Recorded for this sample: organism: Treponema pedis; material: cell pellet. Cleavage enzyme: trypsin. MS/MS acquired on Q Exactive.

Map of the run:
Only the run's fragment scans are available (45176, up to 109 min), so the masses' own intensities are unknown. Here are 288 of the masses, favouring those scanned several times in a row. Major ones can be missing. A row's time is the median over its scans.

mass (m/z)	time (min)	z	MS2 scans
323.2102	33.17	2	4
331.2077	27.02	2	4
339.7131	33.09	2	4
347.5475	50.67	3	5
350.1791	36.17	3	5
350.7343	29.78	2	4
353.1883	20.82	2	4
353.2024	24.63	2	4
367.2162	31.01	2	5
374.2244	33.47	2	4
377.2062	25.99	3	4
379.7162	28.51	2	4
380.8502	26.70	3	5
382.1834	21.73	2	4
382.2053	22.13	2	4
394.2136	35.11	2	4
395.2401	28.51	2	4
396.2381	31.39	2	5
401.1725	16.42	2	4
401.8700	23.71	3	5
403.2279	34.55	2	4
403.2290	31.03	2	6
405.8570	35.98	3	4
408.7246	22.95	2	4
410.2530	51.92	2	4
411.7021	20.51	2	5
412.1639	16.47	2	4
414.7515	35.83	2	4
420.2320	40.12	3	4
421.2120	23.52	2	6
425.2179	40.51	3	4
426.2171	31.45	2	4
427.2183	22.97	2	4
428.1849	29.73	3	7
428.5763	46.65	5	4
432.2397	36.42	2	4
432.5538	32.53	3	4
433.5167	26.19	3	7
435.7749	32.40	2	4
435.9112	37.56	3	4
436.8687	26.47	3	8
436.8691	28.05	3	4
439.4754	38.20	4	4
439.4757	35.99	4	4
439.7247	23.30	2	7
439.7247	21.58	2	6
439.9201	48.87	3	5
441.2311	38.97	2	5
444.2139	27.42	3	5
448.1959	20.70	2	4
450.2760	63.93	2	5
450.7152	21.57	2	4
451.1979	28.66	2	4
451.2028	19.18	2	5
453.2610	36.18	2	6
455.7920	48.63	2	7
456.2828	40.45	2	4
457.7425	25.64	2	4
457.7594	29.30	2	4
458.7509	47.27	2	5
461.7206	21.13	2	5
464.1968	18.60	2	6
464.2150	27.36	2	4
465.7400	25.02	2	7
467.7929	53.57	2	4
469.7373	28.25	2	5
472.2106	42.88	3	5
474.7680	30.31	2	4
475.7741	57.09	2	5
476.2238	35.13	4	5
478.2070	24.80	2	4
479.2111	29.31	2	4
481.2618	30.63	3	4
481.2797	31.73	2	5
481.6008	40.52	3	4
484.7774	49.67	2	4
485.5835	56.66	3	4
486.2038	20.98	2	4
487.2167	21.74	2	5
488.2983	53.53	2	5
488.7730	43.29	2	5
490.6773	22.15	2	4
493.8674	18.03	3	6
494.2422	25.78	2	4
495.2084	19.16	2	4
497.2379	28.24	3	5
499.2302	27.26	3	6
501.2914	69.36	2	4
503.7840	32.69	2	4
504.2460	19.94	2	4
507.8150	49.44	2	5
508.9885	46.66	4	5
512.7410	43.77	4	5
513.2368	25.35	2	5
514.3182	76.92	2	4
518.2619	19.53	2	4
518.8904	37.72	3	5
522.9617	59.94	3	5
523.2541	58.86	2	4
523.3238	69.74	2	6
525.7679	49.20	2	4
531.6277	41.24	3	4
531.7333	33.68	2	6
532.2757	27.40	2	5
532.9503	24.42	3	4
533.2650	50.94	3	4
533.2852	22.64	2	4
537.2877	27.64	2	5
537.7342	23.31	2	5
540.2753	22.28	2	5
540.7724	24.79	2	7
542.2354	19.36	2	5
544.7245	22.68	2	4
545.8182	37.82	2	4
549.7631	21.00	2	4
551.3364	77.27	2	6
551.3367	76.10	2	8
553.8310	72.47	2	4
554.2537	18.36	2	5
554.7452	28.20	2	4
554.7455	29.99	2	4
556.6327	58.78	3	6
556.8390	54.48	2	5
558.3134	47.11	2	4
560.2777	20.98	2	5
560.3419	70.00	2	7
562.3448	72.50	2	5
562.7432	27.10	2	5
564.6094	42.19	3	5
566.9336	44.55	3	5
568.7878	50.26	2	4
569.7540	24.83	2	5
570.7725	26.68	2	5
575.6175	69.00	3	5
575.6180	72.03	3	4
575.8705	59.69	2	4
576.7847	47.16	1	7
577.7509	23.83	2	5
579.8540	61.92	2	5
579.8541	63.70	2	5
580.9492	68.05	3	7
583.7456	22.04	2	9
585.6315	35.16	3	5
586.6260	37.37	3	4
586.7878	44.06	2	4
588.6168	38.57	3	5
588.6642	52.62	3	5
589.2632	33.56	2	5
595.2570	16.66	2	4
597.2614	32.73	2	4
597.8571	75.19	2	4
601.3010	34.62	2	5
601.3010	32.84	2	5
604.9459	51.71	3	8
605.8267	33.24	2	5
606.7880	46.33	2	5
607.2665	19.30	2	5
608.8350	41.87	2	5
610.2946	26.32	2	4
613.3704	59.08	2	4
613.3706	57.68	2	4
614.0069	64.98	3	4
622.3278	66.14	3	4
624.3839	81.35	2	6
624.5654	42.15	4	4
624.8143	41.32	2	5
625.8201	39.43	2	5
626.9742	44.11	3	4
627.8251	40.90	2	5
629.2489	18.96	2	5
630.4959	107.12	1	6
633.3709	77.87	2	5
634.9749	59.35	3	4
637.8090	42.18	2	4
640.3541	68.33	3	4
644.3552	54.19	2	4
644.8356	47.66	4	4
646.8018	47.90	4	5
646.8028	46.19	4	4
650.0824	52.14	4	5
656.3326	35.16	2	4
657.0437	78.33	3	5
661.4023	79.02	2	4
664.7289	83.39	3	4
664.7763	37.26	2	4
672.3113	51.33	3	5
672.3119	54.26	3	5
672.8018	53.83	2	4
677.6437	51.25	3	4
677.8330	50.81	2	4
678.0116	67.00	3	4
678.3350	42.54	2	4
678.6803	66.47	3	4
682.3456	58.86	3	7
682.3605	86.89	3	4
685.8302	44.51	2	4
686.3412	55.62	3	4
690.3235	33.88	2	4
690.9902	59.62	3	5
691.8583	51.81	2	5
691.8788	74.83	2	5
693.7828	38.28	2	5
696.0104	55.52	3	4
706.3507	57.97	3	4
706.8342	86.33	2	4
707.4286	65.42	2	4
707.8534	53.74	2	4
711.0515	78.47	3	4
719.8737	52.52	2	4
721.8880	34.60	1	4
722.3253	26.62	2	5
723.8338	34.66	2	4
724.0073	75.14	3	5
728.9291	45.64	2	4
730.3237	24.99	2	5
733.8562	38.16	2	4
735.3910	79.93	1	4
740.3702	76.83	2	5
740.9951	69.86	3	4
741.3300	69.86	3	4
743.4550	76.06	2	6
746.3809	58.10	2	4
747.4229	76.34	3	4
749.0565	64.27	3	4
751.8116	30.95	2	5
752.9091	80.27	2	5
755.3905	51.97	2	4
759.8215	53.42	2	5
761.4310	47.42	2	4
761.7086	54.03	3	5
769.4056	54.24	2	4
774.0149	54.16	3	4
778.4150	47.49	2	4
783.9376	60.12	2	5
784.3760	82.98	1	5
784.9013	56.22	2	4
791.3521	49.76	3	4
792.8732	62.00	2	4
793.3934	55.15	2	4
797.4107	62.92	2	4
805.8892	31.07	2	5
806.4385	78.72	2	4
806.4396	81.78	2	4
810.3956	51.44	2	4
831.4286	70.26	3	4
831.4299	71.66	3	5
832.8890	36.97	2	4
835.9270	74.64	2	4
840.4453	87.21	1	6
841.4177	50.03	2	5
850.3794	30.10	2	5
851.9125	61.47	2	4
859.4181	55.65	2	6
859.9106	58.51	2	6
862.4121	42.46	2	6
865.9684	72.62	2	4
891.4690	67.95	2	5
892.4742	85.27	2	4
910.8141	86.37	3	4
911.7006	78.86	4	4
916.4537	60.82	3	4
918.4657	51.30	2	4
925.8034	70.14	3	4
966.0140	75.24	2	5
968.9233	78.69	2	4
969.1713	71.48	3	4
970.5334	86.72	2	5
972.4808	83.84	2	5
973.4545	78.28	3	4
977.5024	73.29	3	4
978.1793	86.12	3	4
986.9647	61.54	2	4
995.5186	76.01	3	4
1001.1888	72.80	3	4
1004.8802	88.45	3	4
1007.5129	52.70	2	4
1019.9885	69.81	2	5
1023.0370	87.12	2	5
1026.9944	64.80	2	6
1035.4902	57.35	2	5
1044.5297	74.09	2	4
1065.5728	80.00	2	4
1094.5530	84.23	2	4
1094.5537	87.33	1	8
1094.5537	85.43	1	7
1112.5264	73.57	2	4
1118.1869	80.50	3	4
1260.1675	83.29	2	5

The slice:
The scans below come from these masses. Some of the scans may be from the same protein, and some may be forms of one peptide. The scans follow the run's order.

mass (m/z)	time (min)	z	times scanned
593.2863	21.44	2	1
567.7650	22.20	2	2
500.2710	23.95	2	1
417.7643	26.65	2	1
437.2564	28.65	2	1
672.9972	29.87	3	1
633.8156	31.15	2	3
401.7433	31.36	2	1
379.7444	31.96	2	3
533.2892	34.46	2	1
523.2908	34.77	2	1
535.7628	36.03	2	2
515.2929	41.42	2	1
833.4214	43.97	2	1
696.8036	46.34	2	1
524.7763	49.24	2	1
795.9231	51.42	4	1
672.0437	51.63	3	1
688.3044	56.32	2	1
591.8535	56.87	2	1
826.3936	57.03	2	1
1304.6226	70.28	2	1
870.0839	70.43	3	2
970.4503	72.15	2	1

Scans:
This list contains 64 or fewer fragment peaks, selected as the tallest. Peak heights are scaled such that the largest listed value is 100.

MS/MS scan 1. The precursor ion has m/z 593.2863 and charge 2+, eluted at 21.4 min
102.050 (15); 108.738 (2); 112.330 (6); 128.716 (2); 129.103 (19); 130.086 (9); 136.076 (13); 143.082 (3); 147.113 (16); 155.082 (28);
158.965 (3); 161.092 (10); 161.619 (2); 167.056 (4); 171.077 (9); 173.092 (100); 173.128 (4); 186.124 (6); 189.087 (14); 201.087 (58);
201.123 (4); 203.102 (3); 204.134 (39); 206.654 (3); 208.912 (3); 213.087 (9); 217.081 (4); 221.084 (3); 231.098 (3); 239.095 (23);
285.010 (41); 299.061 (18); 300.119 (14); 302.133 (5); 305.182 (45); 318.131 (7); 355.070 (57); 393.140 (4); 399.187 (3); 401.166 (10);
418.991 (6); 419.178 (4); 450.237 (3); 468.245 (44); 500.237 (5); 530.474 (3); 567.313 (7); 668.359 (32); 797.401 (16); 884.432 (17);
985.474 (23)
Fragment ions:
y(1) 147.113
y(2) 204.134
y(3) 305.182
y(4) 468.245
y(5) 567.313
y(6) 668.359
y(7) 797.401
y(8) 884.432
y(9) 985.474
b(2) 201.087
b(3) 302.133
y(1)-H2O 129.103
y(1)-NH3 130.086
y(2)-H2O 186.124
y(4)-H2O 450.237
a(2) 173.092
int TS-CO 161.092
int TS-H2O 171.077
int TV-CO 173.128
int TS 189.087
int TV 201.123
int ET-CO 203.102
int ET-H2O 213.087
int SE 217.081
int ET 231.098
int ETS-H2O 300.119
int ETS 318.131
int TSET 419.178
immonium Y 136.076
Best candidate: AETSETVYTGK
Certainty: 0.99
From: Zn-dependent protease (TPE_1903, S5ZP27, Treponema pedis)

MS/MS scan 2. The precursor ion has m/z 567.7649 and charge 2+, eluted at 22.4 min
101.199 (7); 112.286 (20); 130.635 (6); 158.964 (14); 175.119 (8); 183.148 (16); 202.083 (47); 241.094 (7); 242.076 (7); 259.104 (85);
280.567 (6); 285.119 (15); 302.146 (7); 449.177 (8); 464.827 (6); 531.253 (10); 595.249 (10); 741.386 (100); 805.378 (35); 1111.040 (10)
Fragment ions:
y(1) 175.119
y(5) 595.249
y(7) 805.378
b(2) 202.083
b(3) 259.104
y(5)-CH4SO 531.253
y(7)-CH4SO 741.386
b(3)-H2O 241.094
b(3)-NH3 242.076
Best candidate: SNGAPLSEGM(ox)R
Certainty: 0.99
From: Zn-dependent protease (TPE_1903, S5ZP27, Treponema pedis)

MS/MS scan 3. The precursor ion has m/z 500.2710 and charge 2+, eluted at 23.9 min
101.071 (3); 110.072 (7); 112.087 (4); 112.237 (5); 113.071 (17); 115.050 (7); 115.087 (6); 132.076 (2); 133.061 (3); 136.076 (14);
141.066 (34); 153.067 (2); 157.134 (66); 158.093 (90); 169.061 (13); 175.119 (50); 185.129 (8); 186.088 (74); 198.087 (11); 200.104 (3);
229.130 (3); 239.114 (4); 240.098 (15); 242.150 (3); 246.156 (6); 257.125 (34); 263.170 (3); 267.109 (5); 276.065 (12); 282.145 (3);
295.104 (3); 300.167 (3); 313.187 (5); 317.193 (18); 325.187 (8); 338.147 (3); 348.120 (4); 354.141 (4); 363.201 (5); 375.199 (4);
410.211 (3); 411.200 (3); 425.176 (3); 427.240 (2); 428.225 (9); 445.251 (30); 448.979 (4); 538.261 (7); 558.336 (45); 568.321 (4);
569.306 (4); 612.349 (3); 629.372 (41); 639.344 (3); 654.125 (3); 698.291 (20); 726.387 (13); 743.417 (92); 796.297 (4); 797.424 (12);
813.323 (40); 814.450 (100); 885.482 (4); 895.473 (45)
Fragment ions:
y(1) 175.119
y(2) 246.156
y(3) 317.193
y(4) 445.251
y(5) 558.336
y(6) 629.372
y(7) 743.417
y(8) 814.450
b(2) 186.088
b(3) 257.125
y(3)-NH3 300.167
y(4)-H2O 427.240
y(4)-NH3 428.225
y(6)-NH3 612.349
y(7)-NH3 726.387
y(8)-NH3 797.424
b(2)-NH3 169.061
b(3)-H2O 239.114
b(3)-NH3 240.098
b(4)-NH3 354.141
b(5)-NH3 425.176
b(6)-NH3 538.261
a(2) 158.093
a(3) 229.130
int AL-CO 157.134
int AL 185.129
int QA 200.104
int LQ 242.150
int ALQ 313.187
immonium Q 101.071
immonium R-NH3 112.087
Best candidate: NAANALQAAR
Certainty: 0.99
From: Zn-dependent protease (TPE_1903, S5ZP27, Treponema pedis)

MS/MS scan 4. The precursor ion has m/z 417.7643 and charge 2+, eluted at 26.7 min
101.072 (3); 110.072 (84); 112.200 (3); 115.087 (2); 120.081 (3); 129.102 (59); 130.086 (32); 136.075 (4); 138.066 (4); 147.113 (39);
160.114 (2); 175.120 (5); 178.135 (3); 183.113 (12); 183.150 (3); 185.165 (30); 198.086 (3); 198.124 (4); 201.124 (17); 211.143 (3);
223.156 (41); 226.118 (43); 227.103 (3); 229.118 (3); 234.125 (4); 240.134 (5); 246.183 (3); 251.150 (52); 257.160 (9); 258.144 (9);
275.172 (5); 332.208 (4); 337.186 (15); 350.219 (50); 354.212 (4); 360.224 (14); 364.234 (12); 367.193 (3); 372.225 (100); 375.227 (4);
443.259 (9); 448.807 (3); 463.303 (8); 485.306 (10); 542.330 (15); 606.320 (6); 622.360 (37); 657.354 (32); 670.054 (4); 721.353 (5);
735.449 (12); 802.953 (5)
Fragment ions:
y(1) 147.113
y(2) 275.172
y(3) 372.225
y(4) 485.306
y(5) 622.360
y(6) 735.449
b(3) 350.219
b(4) 463.303
y(1)-H2O 129.102
y(1)-NH3 130.086
y(2)-H2O 257.160
y(2)-NH3 258.144
y(3)-H2O 354.212
b(3)-H2O 332.208
a(2) 185.165
int IP-CO 183.150
int PQ-CO 198.124
int IP 211.143
int LH-CO 223.156
int PQ 226.118
int LH 251.150
int LHI 364.234
immonium Q 101.072
immonium H 110.072
Best candidate: VLHIPQK
Certainty: 0.99
From: Zn-dependent protease (TPE_1903, S5ZP27, Treponema pedis)

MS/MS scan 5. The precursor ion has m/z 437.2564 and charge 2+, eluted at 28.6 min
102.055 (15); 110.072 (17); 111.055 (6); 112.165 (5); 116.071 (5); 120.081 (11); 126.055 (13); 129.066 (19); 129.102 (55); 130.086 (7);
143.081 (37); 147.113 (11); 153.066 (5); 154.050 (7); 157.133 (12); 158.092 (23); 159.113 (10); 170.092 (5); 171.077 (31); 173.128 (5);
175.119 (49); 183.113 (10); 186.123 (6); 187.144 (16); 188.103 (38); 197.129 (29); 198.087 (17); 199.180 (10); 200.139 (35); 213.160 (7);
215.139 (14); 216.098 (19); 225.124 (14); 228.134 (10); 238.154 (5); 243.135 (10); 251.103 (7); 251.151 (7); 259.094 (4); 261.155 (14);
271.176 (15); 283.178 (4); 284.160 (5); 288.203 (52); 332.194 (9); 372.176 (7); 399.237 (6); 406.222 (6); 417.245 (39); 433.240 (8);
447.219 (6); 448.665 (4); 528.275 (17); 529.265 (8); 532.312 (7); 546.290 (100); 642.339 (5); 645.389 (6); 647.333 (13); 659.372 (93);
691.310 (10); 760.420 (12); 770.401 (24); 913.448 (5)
Fragment ions:
y(1) 147.113
y(4) 447.219
y(5) 546.290
y(6) 659.372
y(7) 760.420
b(2) 215.139
y(1)-H2O 129.102
y(1)-NH3 130.086
y(2)-H2O 186.123
y(5)-H2O 528.275
y(5)-NH3 529.265
y(6)-NH3 642.339
b(2)-H2O 197.129
a(2) 187.144
immonium E 102.055
Best candidate: LTIVENGK
Certainty: 0.98
From: Zn-dependent protease (TPE_1903, S5ZP27, Treponema pedis)
Likely co-fragmented peptide: NLIVTAGGK/2 at m/z 436.76, with b(2) 228.134, y(3) 261.155, y(4) 332.194, y(5) 433.240, y(6) 532.312, y(7) 645.389

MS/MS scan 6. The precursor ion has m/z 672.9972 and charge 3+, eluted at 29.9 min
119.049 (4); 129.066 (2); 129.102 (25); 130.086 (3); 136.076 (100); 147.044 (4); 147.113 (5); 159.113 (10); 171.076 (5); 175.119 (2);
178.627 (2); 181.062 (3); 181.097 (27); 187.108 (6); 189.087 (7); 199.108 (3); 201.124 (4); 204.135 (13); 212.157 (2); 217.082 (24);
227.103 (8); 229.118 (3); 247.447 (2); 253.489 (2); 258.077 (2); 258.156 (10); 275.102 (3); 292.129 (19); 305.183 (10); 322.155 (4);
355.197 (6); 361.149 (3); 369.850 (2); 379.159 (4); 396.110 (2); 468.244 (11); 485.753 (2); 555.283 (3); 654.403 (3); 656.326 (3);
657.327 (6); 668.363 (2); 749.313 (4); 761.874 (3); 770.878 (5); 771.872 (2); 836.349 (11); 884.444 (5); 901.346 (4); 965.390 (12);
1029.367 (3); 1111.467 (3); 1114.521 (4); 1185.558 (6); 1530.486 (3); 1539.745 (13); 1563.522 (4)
Relative to scan 1, this peptide measures about 831.41 Da heavier. The peaks in common include that scan's y(1), y(2), y(3), y(4), y(6) and y(8).
Fragment ions:
y(1) 147.113
y(2) 204.135
y(3) 305.183
y(4) 468.244
y(6) 668.363
y(8) 884.444
y(10) 1114.521
y(11) 1185.558
y(12) 2+ 657.327
y(14) 1539.745
b(2) 292.129
b(3) 379.159
y(1)-H2O 129.102
y(1)-NH3 130.086
y(2)-NH3 187.108
y(14)-NH3 2+ 761.874
b(2)-NH3 275.102
b(3)-H2O 361.149
int TS-H2O 171.076
int TS 189.087
int PE-CO 199.108
int TV 201.124
int SE 217.082
int PE 227.103
int PEK 355.197
int PEKAET 656.326
immonium Y 136.076
Best candidate: YQSVPEKAETSETVYTGK
Certainty: 0.99
From: Zn-dependent protease (TPE_1903, S5ZP27, Treponema pedis)

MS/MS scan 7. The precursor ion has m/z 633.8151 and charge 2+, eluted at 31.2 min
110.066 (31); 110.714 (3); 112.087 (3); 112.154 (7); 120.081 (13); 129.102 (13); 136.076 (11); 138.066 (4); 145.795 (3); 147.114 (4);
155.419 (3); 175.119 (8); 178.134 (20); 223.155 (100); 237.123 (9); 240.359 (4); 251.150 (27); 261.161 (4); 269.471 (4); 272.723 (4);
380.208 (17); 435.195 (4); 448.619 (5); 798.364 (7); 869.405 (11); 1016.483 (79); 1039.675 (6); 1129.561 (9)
Fragment ions:
y(1) 175.119
y(8) 798.364
y(9) 869.405
y(10) 1016.483
y(11) 1129.561
b(2) 251.150
y(4)-NH3 435.195
b(3)-H2O 380.208
a(2) 223.155
int IF 261.161
immonium R-NH3 112.087
immonium F 120.081
immonium Y 136.076
Best candidate: HIFASTGTYGGR
Certainty: 0.90
From: Zn-dependent protease (TPE_1903, S5ZP27, Treponema pedis)

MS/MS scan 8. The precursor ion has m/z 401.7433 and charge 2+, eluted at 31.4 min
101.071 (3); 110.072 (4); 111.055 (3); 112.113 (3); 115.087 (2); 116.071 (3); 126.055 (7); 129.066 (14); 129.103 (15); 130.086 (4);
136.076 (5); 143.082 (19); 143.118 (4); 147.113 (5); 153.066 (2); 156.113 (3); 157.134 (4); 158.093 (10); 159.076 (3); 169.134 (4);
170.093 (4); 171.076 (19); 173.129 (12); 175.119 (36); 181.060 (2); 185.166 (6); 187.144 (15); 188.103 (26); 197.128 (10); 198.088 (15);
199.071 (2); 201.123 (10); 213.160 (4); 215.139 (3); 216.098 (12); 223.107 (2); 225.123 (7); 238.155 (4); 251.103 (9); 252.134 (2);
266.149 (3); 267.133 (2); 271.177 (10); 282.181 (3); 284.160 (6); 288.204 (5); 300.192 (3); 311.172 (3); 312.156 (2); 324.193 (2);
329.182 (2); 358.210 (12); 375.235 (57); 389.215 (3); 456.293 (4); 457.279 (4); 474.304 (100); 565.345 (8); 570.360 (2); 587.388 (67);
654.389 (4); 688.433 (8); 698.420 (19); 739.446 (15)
Fragment ions:
y(1) 175.119
y(2) 288.204
y(3) 375.235
y(4) 474.304
y(5) 587.388
y(6) 688.433
b(2) 216.098
b(3) 329.182
y(1)-NH3 158.093
y(2)-NH3 271.177
y(3)-NH3 358.210
y(4)-H2O 456.293
y(4)-NH3 457.279
y(5)-NH3 570.360
b(2)-H2O 198.088
b(2)-NH3 199.071
b(3)-H2O 311.172
b(3)-NH3 312.156
a(2) 188.103
int SL-CO 173.129
int LV-CO 185.166
int TL-CO 187.144
int TL-H2O 197.128
int SL 201.123
int LV 213.160
int TL 215.139
int LVS-H2O 282.181
int LVS 300.192
Best candidate: NTLVSLR
Certainty: 0.99
From: Zn-dependent protease (TPE_1903, S5ZP27, Treponema pedis)

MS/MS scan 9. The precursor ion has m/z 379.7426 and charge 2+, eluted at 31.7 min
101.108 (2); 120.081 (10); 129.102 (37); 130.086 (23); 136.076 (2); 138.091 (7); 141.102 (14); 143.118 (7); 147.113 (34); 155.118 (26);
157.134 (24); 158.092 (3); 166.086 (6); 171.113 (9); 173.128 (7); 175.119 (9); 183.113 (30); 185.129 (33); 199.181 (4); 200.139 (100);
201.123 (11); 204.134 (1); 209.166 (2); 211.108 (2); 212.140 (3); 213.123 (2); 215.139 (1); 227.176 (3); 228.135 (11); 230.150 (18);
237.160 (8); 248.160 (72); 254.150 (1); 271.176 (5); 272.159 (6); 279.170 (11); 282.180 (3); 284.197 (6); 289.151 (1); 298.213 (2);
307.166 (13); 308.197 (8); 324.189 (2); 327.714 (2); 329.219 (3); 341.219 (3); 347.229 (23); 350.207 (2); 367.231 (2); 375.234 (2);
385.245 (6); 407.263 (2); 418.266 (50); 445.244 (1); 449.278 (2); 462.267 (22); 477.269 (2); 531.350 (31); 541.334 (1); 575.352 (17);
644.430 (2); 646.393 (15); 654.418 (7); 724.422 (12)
Fragment ions:
y(1) 147.113
y(2) 248.160
y(3) 347.229
y(4) 418.266
y(5) 531.350
y(6) 644.430
b(2) 228.135
b(3) 341.219
y(1)-H2O 129.102
y(1)-NH3 130.086
y(2)-H2O 230.150
y(3)-H2O 329.219
y(4)-NH3 2+ 201.123
b(2)-NH3 211.108
b(3)-NH3 324.189
a(2) 200.139
int AV-CO 143.118
int LA-CO 157.134
int AV 171.113
int LA 185.129
int LL-CO 199.181
int LL 227.176
int AVT-H2O 254.150
int AVT 272.159
int LAV 284.197
int LLA 298.213
int LAVT 385.245
immonium K 101.108
Best candidate: NLLAVTK
Certainty: 0.99
From: Zn-dependent protease (TPE_1903, S5ZP27, Treponema pedis)

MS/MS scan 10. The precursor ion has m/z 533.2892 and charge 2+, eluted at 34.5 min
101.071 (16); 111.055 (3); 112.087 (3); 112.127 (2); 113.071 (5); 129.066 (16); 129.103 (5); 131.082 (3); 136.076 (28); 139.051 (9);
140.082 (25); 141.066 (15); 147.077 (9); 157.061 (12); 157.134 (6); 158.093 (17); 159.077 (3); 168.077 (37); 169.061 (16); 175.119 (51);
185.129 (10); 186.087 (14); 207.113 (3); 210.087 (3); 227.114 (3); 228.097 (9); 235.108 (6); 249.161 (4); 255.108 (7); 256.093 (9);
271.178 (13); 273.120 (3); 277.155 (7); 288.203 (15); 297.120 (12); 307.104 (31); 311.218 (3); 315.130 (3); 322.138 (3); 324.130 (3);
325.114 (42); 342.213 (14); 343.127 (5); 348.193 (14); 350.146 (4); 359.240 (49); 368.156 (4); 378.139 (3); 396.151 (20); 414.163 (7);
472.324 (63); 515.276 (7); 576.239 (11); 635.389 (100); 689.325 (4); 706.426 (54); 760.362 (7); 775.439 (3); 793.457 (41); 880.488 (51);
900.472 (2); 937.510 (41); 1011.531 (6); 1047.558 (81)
Fragment ions:
y(1) 175.119
y(2) 288.203
y(3) 359.240
y(4) 472.324
y(5) 635.389
y(6) 706.426
y(7) 793.457
y(8) 880.488
y(9) 937.510
b(2) 186.087
b(3) 273.120
y(2)-NH3 271.178
y(3)-NH3 342.213
y(7)-H2O 775.439
b(2)-H2O 168.077
b(2)-NH3 169.061
b(3)-H2O 255.108
b(3)-NH3 256.093
b(4)-NH3 343.127
b(5)-NH3 414.163
b(6)-H2O 576.239
b(7)-H2O 689.325
b(8)-H2O 760.362
a(1) 101.071
a(2) 158.093
int SA-CO 131.082
int SA-H2O 141.066
int LA-CO 157.134
int SA 159.077
int LA 185.129
int AY-CO 207.113
int AY 235.108
int YL-CO 249.161
int YL 277.155
int SAY 322.138
int AYL 348.193
immonium R-NH3 112.087
immonium Y 136.076
Best candidate: QGSSAYLALR
Certainty: 0.99
From: Zn-dependent protease (TPE_1903, S5ZP27, Treponema pedis)

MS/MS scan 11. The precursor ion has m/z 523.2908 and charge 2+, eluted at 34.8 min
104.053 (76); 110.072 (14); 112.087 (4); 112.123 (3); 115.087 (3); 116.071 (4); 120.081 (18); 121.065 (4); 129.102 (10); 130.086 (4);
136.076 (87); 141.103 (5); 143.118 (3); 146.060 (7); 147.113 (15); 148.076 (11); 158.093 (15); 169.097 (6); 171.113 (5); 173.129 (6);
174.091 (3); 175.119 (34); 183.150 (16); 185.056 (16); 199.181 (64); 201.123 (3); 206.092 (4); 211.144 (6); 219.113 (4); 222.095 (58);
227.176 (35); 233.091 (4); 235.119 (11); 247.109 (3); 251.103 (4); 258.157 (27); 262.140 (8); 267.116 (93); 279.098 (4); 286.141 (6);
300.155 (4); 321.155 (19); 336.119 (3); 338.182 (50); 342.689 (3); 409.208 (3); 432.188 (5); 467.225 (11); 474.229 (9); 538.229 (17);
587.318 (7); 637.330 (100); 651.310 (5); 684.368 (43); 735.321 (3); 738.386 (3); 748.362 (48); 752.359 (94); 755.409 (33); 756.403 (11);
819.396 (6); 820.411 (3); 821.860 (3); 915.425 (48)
Fragment ions:
y(1) 175.119
y(4) 538.229
y(5) 651.310
y(6) 748.362
y(7) 819.396
b(2) 227.176
y(1)-NH3 158.093
y(2)-CH4SO 258.157
y(4)-CH4SO 474.229
y(5)-CH4SO 587.318
y(6)-CH4SO 684.368
a(2) 199.181
immonium M 104.053
immonium R-NH3 112.087
Best candidate: IIAPITDM(ox)R
Certainty: 0.99
From: Zn-dependent protease (TPE_1903, S5ZP27, Treponema pedis)

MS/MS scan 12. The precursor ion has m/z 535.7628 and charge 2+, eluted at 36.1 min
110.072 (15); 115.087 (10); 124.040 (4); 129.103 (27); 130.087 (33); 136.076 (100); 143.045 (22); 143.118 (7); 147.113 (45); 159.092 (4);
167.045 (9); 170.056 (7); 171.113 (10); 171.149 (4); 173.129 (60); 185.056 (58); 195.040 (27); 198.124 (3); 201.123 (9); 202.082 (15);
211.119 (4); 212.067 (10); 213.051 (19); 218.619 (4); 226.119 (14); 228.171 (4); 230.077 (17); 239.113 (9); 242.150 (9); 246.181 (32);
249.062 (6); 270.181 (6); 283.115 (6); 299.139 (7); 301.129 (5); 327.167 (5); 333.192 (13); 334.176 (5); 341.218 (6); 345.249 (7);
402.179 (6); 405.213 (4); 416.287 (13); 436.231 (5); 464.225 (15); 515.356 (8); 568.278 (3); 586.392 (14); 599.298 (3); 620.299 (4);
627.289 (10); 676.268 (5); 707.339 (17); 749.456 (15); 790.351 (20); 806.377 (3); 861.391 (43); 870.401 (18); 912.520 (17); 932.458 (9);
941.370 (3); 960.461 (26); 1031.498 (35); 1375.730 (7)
Fragment ions:
y(1) 147.113
y(2) 333.192
y(5) 620.299
y(6) 707.339
y(7) 870.401
b(2) 201.123
y(1)-H2O 129.103
y(1)-NH3 130.087
a(2) 173.129
immonium Y 136.076
immonium W 159.092
Best candidate: SLYSGTEWK
Certainty: 0.99
From: Zn-dependent protease (TPE_1903, S5ZP27, Treponema pedis)
Likely co-fragmented peptide: DNPQTHYYAVAVVK/3 at m/z 535.61, with b(2) 230.077, y(2) 246.181, y(3) 345.249, y(4) 416.287, y(5) 515.356, y(6) 586.392, y(7) 749.456, y(8) 912.520, y(12) 1375.730

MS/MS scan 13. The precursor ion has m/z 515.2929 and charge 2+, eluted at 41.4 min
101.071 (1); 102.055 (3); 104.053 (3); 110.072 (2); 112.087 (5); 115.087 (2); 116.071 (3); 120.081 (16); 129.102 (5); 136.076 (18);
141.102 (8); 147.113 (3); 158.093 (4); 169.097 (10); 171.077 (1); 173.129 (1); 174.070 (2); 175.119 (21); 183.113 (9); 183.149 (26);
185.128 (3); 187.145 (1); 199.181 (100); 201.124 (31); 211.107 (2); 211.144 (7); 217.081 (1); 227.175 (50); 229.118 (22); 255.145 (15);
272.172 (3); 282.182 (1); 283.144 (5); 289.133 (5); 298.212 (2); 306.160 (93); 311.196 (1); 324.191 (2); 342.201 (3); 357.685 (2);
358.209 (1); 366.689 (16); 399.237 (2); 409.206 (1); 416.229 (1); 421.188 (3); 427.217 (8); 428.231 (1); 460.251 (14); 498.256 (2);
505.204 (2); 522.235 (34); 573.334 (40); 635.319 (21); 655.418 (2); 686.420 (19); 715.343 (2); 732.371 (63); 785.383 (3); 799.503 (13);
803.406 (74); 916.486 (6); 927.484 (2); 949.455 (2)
Compared with scan 11, this peptide measures about 16.00 Da lighter. Shared peaks include that scan's b(2) and y(1). Moved by the same mass: that scan's y(4) to 522.235, y(5) to 635.319, y(6) to 732.371, y(7) to 803.406.
Fragment ions:
y(1) 175.119
y(2) 306.160
y(3) 421.188
y(4) 522.235
y(5) 635.319
y(6) 732.371
y(6) 2+ 366.689
y(7) 803.406
y(8) 916.486
b(2) 227.175
b(3) 298.212
y(1)-NH3 158.093
y(2)-NH3 289.133
y(4)-NH3 505.204
y(6)-NH3 715.343
y(6)-H2O 2+ 357.685
a(2) 199.181
int AP-CO 141.102
int AP 169.097
int PI-CO 183.149
int IA 185.128
int PI 211.144
int TD 217.081
int IAP 282.182
int PITD 427.217
immonium M 104.053
immonium R-NH3 112.087
Best candidate: IIAPITDMR
Certainty: 0.99
From: Zn-dependent protease (TPE_1903, S5ZP27, Treponema pedis)
Likely co-fragmented peptide: EVLIISTPR/2 at m/z 514.31, with b(2) 229.118, y(2) 272.172, b(3) 342.201, y(4) 460.251, y(5) 573.334, y(6) 686.420, y(7) 799.503

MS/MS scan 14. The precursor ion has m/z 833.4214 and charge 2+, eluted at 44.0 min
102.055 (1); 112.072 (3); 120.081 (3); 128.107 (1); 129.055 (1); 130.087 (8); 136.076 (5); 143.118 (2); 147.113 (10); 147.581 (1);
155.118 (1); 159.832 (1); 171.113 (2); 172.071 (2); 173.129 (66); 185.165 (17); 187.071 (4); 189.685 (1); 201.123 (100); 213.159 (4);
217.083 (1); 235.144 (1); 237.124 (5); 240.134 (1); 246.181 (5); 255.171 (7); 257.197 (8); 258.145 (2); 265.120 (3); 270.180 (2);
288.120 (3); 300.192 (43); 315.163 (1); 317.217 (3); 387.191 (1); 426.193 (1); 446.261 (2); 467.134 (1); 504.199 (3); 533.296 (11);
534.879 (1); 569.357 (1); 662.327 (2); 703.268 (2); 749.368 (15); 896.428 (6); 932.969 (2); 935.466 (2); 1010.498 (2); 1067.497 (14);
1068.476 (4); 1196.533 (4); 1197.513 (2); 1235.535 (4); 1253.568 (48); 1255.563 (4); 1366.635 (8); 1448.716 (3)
Fragment ions:
y(1) 147.113
y(2) 246.181
y(3) 317.217
y(4) 446.261
y(5) 533.296
y(6) 662.327
y(7) 749.368
y(8) 896.428
y(10) 1067.497
y(11) 1196.533
y(12) 1253.568
y(13) 1366.635
b(2) 201.123
b(3) 300.192
y(1)-NH3 130.087
y(12)-H2O 1235.535
a(2) 173.129
int IG-CO 143.118
int IG 171.113
int GN 172.071
int IV-CO 185.165
int GE 187.071
int IV 213.159
int SE 217.083
int VIG 270.180
int SEA 288.120
immonium E 102.055
immonium F 120.081
Best candidate: SIVIGEGNFSESEAVK
Certainty: 0.99
From: Zn-dependent protease (TPE_1903, S5ZP27, Treponema pedis)

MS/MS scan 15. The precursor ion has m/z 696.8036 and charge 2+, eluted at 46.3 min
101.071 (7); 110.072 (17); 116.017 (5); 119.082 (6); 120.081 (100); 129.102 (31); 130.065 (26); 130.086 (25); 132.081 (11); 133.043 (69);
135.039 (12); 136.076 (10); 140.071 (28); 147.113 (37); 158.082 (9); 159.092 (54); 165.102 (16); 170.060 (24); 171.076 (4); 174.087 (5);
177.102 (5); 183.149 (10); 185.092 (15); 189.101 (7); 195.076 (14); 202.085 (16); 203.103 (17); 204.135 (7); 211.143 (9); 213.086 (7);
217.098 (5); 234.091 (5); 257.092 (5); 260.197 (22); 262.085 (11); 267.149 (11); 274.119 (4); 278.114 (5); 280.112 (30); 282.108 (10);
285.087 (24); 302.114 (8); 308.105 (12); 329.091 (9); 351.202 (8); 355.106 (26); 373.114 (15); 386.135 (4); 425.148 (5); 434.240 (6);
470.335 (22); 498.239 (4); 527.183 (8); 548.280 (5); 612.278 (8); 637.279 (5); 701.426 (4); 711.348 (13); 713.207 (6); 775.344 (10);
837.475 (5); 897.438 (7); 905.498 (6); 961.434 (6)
Fragment ions:
y(1) 147.113
y(2) 204.135
y(3) 351.202
y(4) 498.239
y(5) 612.278
y(6) 775.344
y(8) 961.434
b(2) 302.114
y(1)-H2O 129.102
y(1)-NH3 130.086
y(4)-CH4SO 434.240
y(5)-CH4SO 548.280
y(6)-CH4SO 711.348
a(2) 274.119
int YNM(ox) 425.148
immonium F 120.081
immonium Y 136.076
immonium W 159.092
Best candidate: WDESVYNM(ox)FGK isolated at M+1
Certainty: 0.99
From: Zn-dependent protease (TPE_1903, S5ZP27, Treponema pedis)

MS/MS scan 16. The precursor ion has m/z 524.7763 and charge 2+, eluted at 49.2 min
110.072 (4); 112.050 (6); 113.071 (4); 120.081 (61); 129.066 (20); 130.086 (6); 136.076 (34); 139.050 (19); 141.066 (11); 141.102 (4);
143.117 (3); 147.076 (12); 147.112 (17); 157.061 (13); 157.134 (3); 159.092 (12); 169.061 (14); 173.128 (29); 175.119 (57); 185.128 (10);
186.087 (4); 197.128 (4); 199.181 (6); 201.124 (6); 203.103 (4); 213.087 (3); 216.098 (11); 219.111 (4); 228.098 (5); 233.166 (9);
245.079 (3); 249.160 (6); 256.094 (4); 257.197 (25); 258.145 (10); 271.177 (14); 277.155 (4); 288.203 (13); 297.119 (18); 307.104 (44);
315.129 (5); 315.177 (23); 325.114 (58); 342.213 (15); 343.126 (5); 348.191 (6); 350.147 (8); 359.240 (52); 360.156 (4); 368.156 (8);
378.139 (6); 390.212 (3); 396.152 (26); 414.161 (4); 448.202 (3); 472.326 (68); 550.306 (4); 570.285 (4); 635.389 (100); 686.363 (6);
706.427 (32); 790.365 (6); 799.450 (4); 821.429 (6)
Relative to scan 10, the neutral mass is about 17.03 Da lighter. The peaks in common include scan 10's y(1), y(2), y(3), y(4), y(5) and y(6). Moved by the same mass: scan 10's b(2) to 169.061, b(3) to 256.094.
Fragment ions:
y(1) 175.119
y(2) 288.203
y(3) 359.240
y(4) 472.326
y(5) 635.389
y(6) 706.427
b(2) 169.061
b(3) 256.094
b(4) 343.126
b(5) 414.161
y(2)-NH3 271.177
y(3)-NH3 342.213
b(4)-H2O 325.114
b(5)-H2O 396.152
a(2) 141.066
a(3) 228.098
a(4) 315.129
int LA-CO 157.134
int LA 185.128
int YL-CO 249.160
int YL 277.155
int AYL 348.191
immonium Y 136.076
Best candidate: (pyro)-QGSSAYLALR
Certainty: 0.99
From: Zn-dependent protease (TPE_1903, S5ZP27, Treponema pedis)

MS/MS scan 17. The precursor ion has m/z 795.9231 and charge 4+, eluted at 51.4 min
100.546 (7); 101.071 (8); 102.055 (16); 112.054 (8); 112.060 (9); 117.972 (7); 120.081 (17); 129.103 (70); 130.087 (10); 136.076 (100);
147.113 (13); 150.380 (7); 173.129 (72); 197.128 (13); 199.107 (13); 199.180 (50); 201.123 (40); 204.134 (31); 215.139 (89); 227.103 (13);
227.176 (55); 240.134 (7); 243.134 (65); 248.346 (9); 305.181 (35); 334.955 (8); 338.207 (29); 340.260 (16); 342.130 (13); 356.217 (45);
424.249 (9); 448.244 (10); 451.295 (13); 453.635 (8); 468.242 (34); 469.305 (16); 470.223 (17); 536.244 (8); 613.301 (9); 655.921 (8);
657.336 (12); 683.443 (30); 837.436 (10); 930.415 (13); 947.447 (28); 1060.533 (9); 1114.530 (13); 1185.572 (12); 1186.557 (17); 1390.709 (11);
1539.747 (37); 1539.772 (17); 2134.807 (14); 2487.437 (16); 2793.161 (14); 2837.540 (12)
Compared with scan 6, the neutral mass is about 1163.69 Da heavier. The peaks in common include scan 6's y(1), y(2), y(3), y(4), y(10), y(11), y(12) 2+ and y(14).
Fragment ions:
y(1) 147.113
y(2) 204.134
y(3) 305.181
y(4) 468.242
y(10) 1114.530
y(11) 1185.572
y(12) 2+ 657.336
y(14) 1539.747
b(2) 243.134
b(3) 356.217
b(4) 469.305
y(1)-H2O 129.103
y(1)-NH3 130.087
y(21)-NH3 2+ 1186.557
b(3)-H2O 338.207
b(4)-H2O 451.295
a(1) 102.055
a(2) 215.139
int TV-CO 173.129
int VP 197.128
int PE-CO 199.107
int II-CO 199.180
int TV 201.123
int PE 227.103
int II 227.176
int IIL 340.260
int PED 342.130
int PEDK 470.223
immonium Q 101.071
immonium Y 136.076
Best candidate: EIILLLPEDKYQSVPEKAETSETVYTGK
Certainty: 0.90
From: Zn-dependent protease (TPE_1903, S5ZP27, Treponema pedis)

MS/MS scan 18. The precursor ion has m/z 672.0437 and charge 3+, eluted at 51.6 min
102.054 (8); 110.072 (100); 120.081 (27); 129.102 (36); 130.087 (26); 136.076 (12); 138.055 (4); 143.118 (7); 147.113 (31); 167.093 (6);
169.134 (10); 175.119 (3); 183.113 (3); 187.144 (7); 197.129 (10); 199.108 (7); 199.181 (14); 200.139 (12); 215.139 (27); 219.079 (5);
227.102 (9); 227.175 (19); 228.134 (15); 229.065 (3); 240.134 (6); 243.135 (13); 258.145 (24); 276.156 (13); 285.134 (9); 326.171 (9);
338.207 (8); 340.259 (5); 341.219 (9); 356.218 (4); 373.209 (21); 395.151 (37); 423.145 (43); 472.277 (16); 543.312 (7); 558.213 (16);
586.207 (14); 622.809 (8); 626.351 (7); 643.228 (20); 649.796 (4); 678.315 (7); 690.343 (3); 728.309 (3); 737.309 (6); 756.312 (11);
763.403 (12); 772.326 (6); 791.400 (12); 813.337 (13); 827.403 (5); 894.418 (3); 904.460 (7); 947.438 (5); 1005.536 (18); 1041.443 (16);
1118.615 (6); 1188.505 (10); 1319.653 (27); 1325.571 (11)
Relative to scan 17, this peptide measures about 1166.55 Da lighter. Recurring here: that scan's b(2), b(3) and y(1).
Fragment ions:
y(1) 147.113
y(2) 276.156
y(3) 373.209
y(4) 472.277
y(11) 1319.653
b(2) 243.135
b(3) 356.218
y(1)-H2O 129.102
y(1)-NH3 130.087
y(2)-H2O 258.145
b(3)-H2O 338.207
a(1) 102.054
a(2) 215.139
int VPE 326.171
int IIL 340.259
immonium Y 136.076
Best candidate: EIILLLPEDKYQSVPEK
Certainty: 0.90
From: Zn-dependent protease (TPE_1903, S5ZP27, Treponema pedis)

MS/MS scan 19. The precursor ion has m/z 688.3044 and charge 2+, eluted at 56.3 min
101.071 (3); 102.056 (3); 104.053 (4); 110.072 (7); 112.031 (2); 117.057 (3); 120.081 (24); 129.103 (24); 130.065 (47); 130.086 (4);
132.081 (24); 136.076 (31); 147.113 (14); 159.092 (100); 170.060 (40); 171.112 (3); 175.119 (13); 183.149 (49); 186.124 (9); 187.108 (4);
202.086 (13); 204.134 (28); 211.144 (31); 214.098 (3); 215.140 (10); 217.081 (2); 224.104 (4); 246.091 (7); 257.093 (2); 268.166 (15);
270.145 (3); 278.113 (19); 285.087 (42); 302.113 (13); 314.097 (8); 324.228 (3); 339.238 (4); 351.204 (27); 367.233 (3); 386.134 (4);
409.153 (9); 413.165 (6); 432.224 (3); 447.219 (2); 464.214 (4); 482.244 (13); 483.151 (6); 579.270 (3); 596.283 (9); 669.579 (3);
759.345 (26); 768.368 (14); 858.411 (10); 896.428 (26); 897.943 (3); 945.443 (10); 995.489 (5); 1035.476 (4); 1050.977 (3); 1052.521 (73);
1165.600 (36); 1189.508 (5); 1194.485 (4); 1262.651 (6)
Fragment ions:
y(1) 147.113
y(2) 204.134
y(3) 351.204
y(4) 482.244
y(5) 596.283
y(6) 759.345
y(7) 858.411
y(8) 945.443
y(10) 1189.508
b(2) 302.113
y(1)-H2O 129.103
y(1)-NH3 130.086
y(2)-H2O 186.124
y(2)-NH3 187.108
y(5)-NH3 579.270
int YNM 409.153
int SVYN 464.214
immonium E 102.056
immonium M 104.053
immonium F 120.081
immonium Y 136.076
immonium W 159.092
Best candidate: WDESVYNMFGK
Certainty: 0.99
From: Zn-dependent protease (TPE_1903, S5ZP27, Treponema pedis)
Likely co-fragmented peptide: LPIGVQSFEVMR/2 at m/z 688.37, with y(1) 175.119, b(2) 211.144, b(3) 324.228, y(6) 768.368, y(7) 896.428, y(8) 995.489, y(9) 1052.521, y(10) 1165.600, y(11) 1262.651

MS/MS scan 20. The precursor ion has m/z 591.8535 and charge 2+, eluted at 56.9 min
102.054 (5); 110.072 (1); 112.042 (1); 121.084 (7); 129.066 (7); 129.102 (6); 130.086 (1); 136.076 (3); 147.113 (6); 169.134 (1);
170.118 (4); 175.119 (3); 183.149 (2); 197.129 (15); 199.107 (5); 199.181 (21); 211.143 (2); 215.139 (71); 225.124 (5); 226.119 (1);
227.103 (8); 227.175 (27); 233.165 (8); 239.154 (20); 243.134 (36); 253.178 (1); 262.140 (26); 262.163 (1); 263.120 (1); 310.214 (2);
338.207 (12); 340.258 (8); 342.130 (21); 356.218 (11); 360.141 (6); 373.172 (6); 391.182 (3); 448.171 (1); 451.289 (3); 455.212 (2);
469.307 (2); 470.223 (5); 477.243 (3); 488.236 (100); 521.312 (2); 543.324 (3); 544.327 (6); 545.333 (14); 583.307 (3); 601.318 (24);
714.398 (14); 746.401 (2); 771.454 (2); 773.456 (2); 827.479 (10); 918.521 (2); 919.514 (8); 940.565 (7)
Against scan 18, this peptide measures about 831.42 Da lighter. Recurring here: that scan's b(2), b(3) and y(1). Shifted by that mass: that scan's y(11) to 488.236 (y(4) here).
Fragment ions:
y(1) 147.113
y(2) 262.140
y(3) 391.182
y(4) 488.236
y(5) 601.318
y(6) 714.398
y(7) 827.479
y(8) 940.565
b(2) 243.134
b(3) 356.218
b(4) 469.307
y(1)-H2O 129.102
y(1)-NH3 130.086
y(3)-H2O 373.172
y(4)-H2O 470.223
y(5)-H2O 583.307
b(2)-H2O 225.124
b(3)-H2O 338.207
b(4)-H2O 451.289
a(1) 102.054
a(2) 215.139
int LP-CO 183.149
int PE-CO 199.107
int II-CO 199.181
int LP 211.143
int PE 227.103
int II 227.175
int IIL 340.258
int PED 342.130
int LPED 455.212
Best candidate: EIILLLPEDK
Certainty: 0.99
From: Zn-dependent protease (TPE_1903, S5ZP27, Treponema pedis)

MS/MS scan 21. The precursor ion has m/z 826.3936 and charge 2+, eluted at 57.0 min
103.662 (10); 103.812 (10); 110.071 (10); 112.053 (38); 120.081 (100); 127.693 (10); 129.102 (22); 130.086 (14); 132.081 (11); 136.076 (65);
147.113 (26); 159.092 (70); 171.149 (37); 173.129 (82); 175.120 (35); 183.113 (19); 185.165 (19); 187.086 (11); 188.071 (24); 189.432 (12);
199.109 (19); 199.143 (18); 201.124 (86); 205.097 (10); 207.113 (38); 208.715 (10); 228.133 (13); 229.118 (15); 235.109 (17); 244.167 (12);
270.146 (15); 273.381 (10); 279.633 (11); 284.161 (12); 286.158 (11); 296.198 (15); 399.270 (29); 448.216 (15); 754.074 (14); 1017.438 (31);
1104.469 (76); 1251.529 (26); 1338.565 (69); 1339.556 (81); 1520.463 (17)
Fragment ions:
y(1) 175.120
y(8) 1017.438
y(9) 1104.469
y(10) 1251.529
y(11) 1338.565
b(2) 201.124
b(2)-H2O 183.113
b(3)-H2O 296.198
a(2) 173.129
immonium F 120.081
immonium Y 136.076
Best candidate: ISISFSGEQSYFMR
Certainty: 0.90
From: Zn-dependent protease (TPE_1903, S5ZP27, Treponema pedis)

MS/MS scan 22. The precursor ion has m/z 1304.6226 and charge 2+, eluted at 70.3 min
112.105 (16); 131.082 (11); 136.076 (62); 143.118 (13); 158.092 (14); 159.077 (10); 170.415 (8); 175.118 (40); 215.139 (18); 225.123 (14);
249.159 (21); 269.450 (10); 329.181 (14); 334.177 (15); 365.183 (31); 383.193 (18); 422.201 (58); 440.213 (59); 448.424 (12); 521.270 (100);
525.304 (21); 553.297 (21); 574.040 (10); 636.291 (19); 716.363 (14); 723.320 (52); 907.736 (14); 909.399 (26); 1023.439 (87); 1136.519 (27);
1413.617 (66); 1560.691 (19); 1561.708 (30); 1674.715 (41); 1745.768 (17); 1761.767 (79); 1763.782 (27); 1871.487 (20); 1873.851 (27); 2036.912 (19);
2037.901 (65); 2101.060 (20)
Fragment ions:
y(1) 175.118
y(5) 521.270
y(6) 636.291
y(7) 723.320
y(8) 909.399
y(9) 1023.439
y(10) 1136.519
y(12) 1413.617
y(13) 1560.691
y(14) 1674.715
y(15) 1761.767
y(17) 2037.901
y(1)-NH3 158.092
b(2)-H2O 225.123
b(4)-H2O 383.193
b(5)-H2O 440.213
b(6)-H2O 553.297
b(7)-H2O 716.363
a(2) 215.139
int GT-CO 131.082
int GT 159.077
int LGTG 329.181
immonium Y 136.076
Best candidate: ELGTGIYISNFNYLNWSDTSSAR
Certainty: 0.99
From: Zn-dependent protease (TPE_1903, S5ZP27, Treponema pedis)

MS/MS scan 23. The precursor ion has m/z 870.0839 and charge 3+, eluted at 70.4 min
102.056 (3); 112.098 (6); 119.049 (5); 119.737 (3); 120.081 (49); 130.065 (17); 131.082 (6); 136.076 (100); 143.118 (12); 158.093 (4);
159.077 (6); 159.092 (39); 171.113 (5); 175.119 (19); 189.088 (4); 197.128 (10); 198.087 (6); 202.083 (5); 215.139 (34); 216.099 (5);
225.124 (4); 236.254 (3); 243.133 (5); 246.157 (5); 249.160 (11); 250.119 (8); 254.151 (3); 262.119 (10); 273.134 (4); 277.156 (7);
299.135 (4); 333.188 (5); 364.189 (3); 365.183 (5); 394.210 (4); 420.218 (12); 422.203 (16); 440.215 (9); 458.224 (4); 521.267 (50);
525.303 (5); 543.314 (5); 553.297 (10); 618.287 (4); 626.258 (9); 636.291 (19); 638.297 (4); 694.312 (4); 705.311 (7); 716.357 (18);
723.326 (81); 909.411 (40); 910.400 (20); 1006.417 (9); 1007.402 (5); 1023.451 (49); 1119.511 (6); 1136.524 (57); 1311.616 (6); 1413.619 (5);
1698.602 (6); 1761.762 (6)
Same neutral mass as scan 22, in a different charge state and at about the same time. Recurring here: that scan's y(5), y(6), y(7), y(8), y(9), y(10), y(12) and y(15).
Fragment ions:
y(1) 175.119
y(2) 246.157
y(3) 333.188
y(4) 420.218
y(5) 521.267
y(6) 636.291
y(7) 723.326
y(8) 909.411
y(9) 1023.451
y(10) 1136.524
y(12) 1413.619
y(15) 1761.762
b(2) 243.133
b(5) 458.224
y(1)-NH3 158.093
y(6)-H2O 618.287
y(7)-H2O 705.311
y(9)-NH3 1006.417
y(10)-NH3 1119.511
b(2)-H2O 225.124
b(5)-H2O 440.215
b(6)-H2O 553.297
b(7)-H2O 716.357
a(1) 102.056
a(2) 215.139
int GT-CO 131.082
int LG-CO 143.118
int GT 159.077
int LG 171.113
int TS 189.088
int GTG-H2O 198.087
int SN 202.083
int GTG 216.099
int IY-CO 249.160
int NF 262.119
int IY 277.156
immonium F 120.081
immonium Y 136.076
immonium W 159.092
Best candidate: ELGTGIYISNFNYLNWSDTSSAR
Certainty: 0.99
From: Zn-dependent protease (TPE_1903, S5ZP27, Treponema pedis)

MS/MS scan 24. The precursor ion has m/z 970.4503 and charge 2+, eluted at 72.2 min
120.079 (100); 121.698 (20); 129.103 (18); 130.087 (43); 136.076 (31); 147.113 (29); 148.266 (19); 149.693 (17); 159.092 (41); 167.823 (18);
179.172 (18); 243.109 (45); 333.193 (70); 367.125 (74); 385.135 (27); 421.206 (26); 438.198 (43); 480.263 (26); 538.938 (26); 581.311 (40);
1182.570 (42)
Fragment ions:
y(1) 147.113
y(2) 333.193
y(3) 480.263
y(4) 581.311
y(9) 1182.570
y(1)-H2O 129.103
y(1)-NH3 130.087
b(4)-NH3 385.135
immonium F 120.079
immonium Y 136.076
immonium W 159.092
Best candidate: QN(deam)GTVEQGYFSFTFWK
Certainty: 0.80
Also possible: something else [0.20]
From: Zn-dependent protease (TPE_1903, S5ZP27, Treponema pedis), if the peptide is right

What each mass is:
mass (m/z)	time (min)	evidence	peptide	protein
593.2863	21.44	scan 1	AETSETVYTGK	Zn-dependent protease (S5ZP27)
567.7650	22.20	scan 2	SNGAPLSEGM(ox)R	Zn-dependent protease (S5ZP27)
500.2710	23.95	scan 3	NAANALQAAR	Zn-dependent protease (S5ZP27)
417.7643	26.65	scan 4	VLHIPQK	Zn-dependent protease (S5ZP27)
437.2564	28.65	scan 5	LTIVENGK	Zn-dependent protease (S5ZP27)
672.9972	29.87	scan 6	YQSVPEKAETSETVYTGK	Zn-dependent protease (S5ZP27)
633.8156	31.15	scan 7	HIFASTGTYGGR	Zn-dependent protease (S5ZP27)
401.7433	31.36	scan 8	NTLVSLR	Zn-dependent protease (S5ZP27)
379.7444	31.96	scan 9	NLLAVTK	Zn-dependent protease (S5ZP27)
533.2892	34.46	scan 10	QGSSAYLALR	Zn-dependent protease (S5ZP27)
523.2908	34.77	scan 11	IIAPITDM(ox)R	Zn-dependent protease (S5ZP27)
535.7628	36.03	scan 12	SLYSGTEWK	Zn-dependent protease (S5ZP27)
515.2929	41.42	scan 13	IIAPITDMR	Zn-dependent protease (S5ZP27)
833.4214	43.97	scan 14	SIVIGEGNFSESEAVK	Zn-dependent protease (S5ZP27)
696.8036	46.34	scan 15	WDESVYNM(ox)FGK isolated at M+1	Zn-dependent protease (S5ZP27)
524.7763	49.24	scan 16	(pyro)-QGSSAYLALR	Zn-dependent protease (S5ZP27)
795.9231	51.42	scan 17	EIILLLPEDKYQSVPEKAETSETVYTGK	Zn-dependent protease (S5ZP27)
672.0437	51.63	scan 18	EIILLLPEDKYQSVPEK	Zn-dependent protease (S5ZP27)
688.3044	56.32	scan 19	WDESVYNMFGK	Zn-dependent protease (S5ZP27)
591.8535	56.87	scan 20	EIILLLPEDK	Zn-dependent protease (S5ZP27)
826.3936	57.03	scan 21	ISISFSGEQSYFMR	Zn-dependent protease (S5ZP27)
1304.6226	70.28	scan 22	ELGTGIYISNFNYLNWSDTSSAR	Zn-dependent protease (S5ZP27)
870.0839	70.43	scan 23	ELGTGIYISNFNYLNWSDTSSAR	Zn-dependent protease (S5ZP27)
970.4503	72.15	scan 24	QN(deam)GTVEQGYFSFTFWK (uncertain)	Zn-dependent protease (S5ZP27), if the peptide is right

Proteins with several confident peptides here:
- Scans 1, 2, 3, 4, 5, 6, 7, 8, 9, 10, 11, 12, 13, 14, 15, 16, 17, 18, 19, 20, 21, 22 and 23: 19 peptides of Zn-dependent protease (TPE_1903, S5ZP27, Treponema pedis). These scans cover residues 26-39, 83-120, 184-192, 209-215, 250-259, 294-301, 304-310, 319-368, 385-411 and 414-425 of its 444 residues. Scan 24 may belong here too.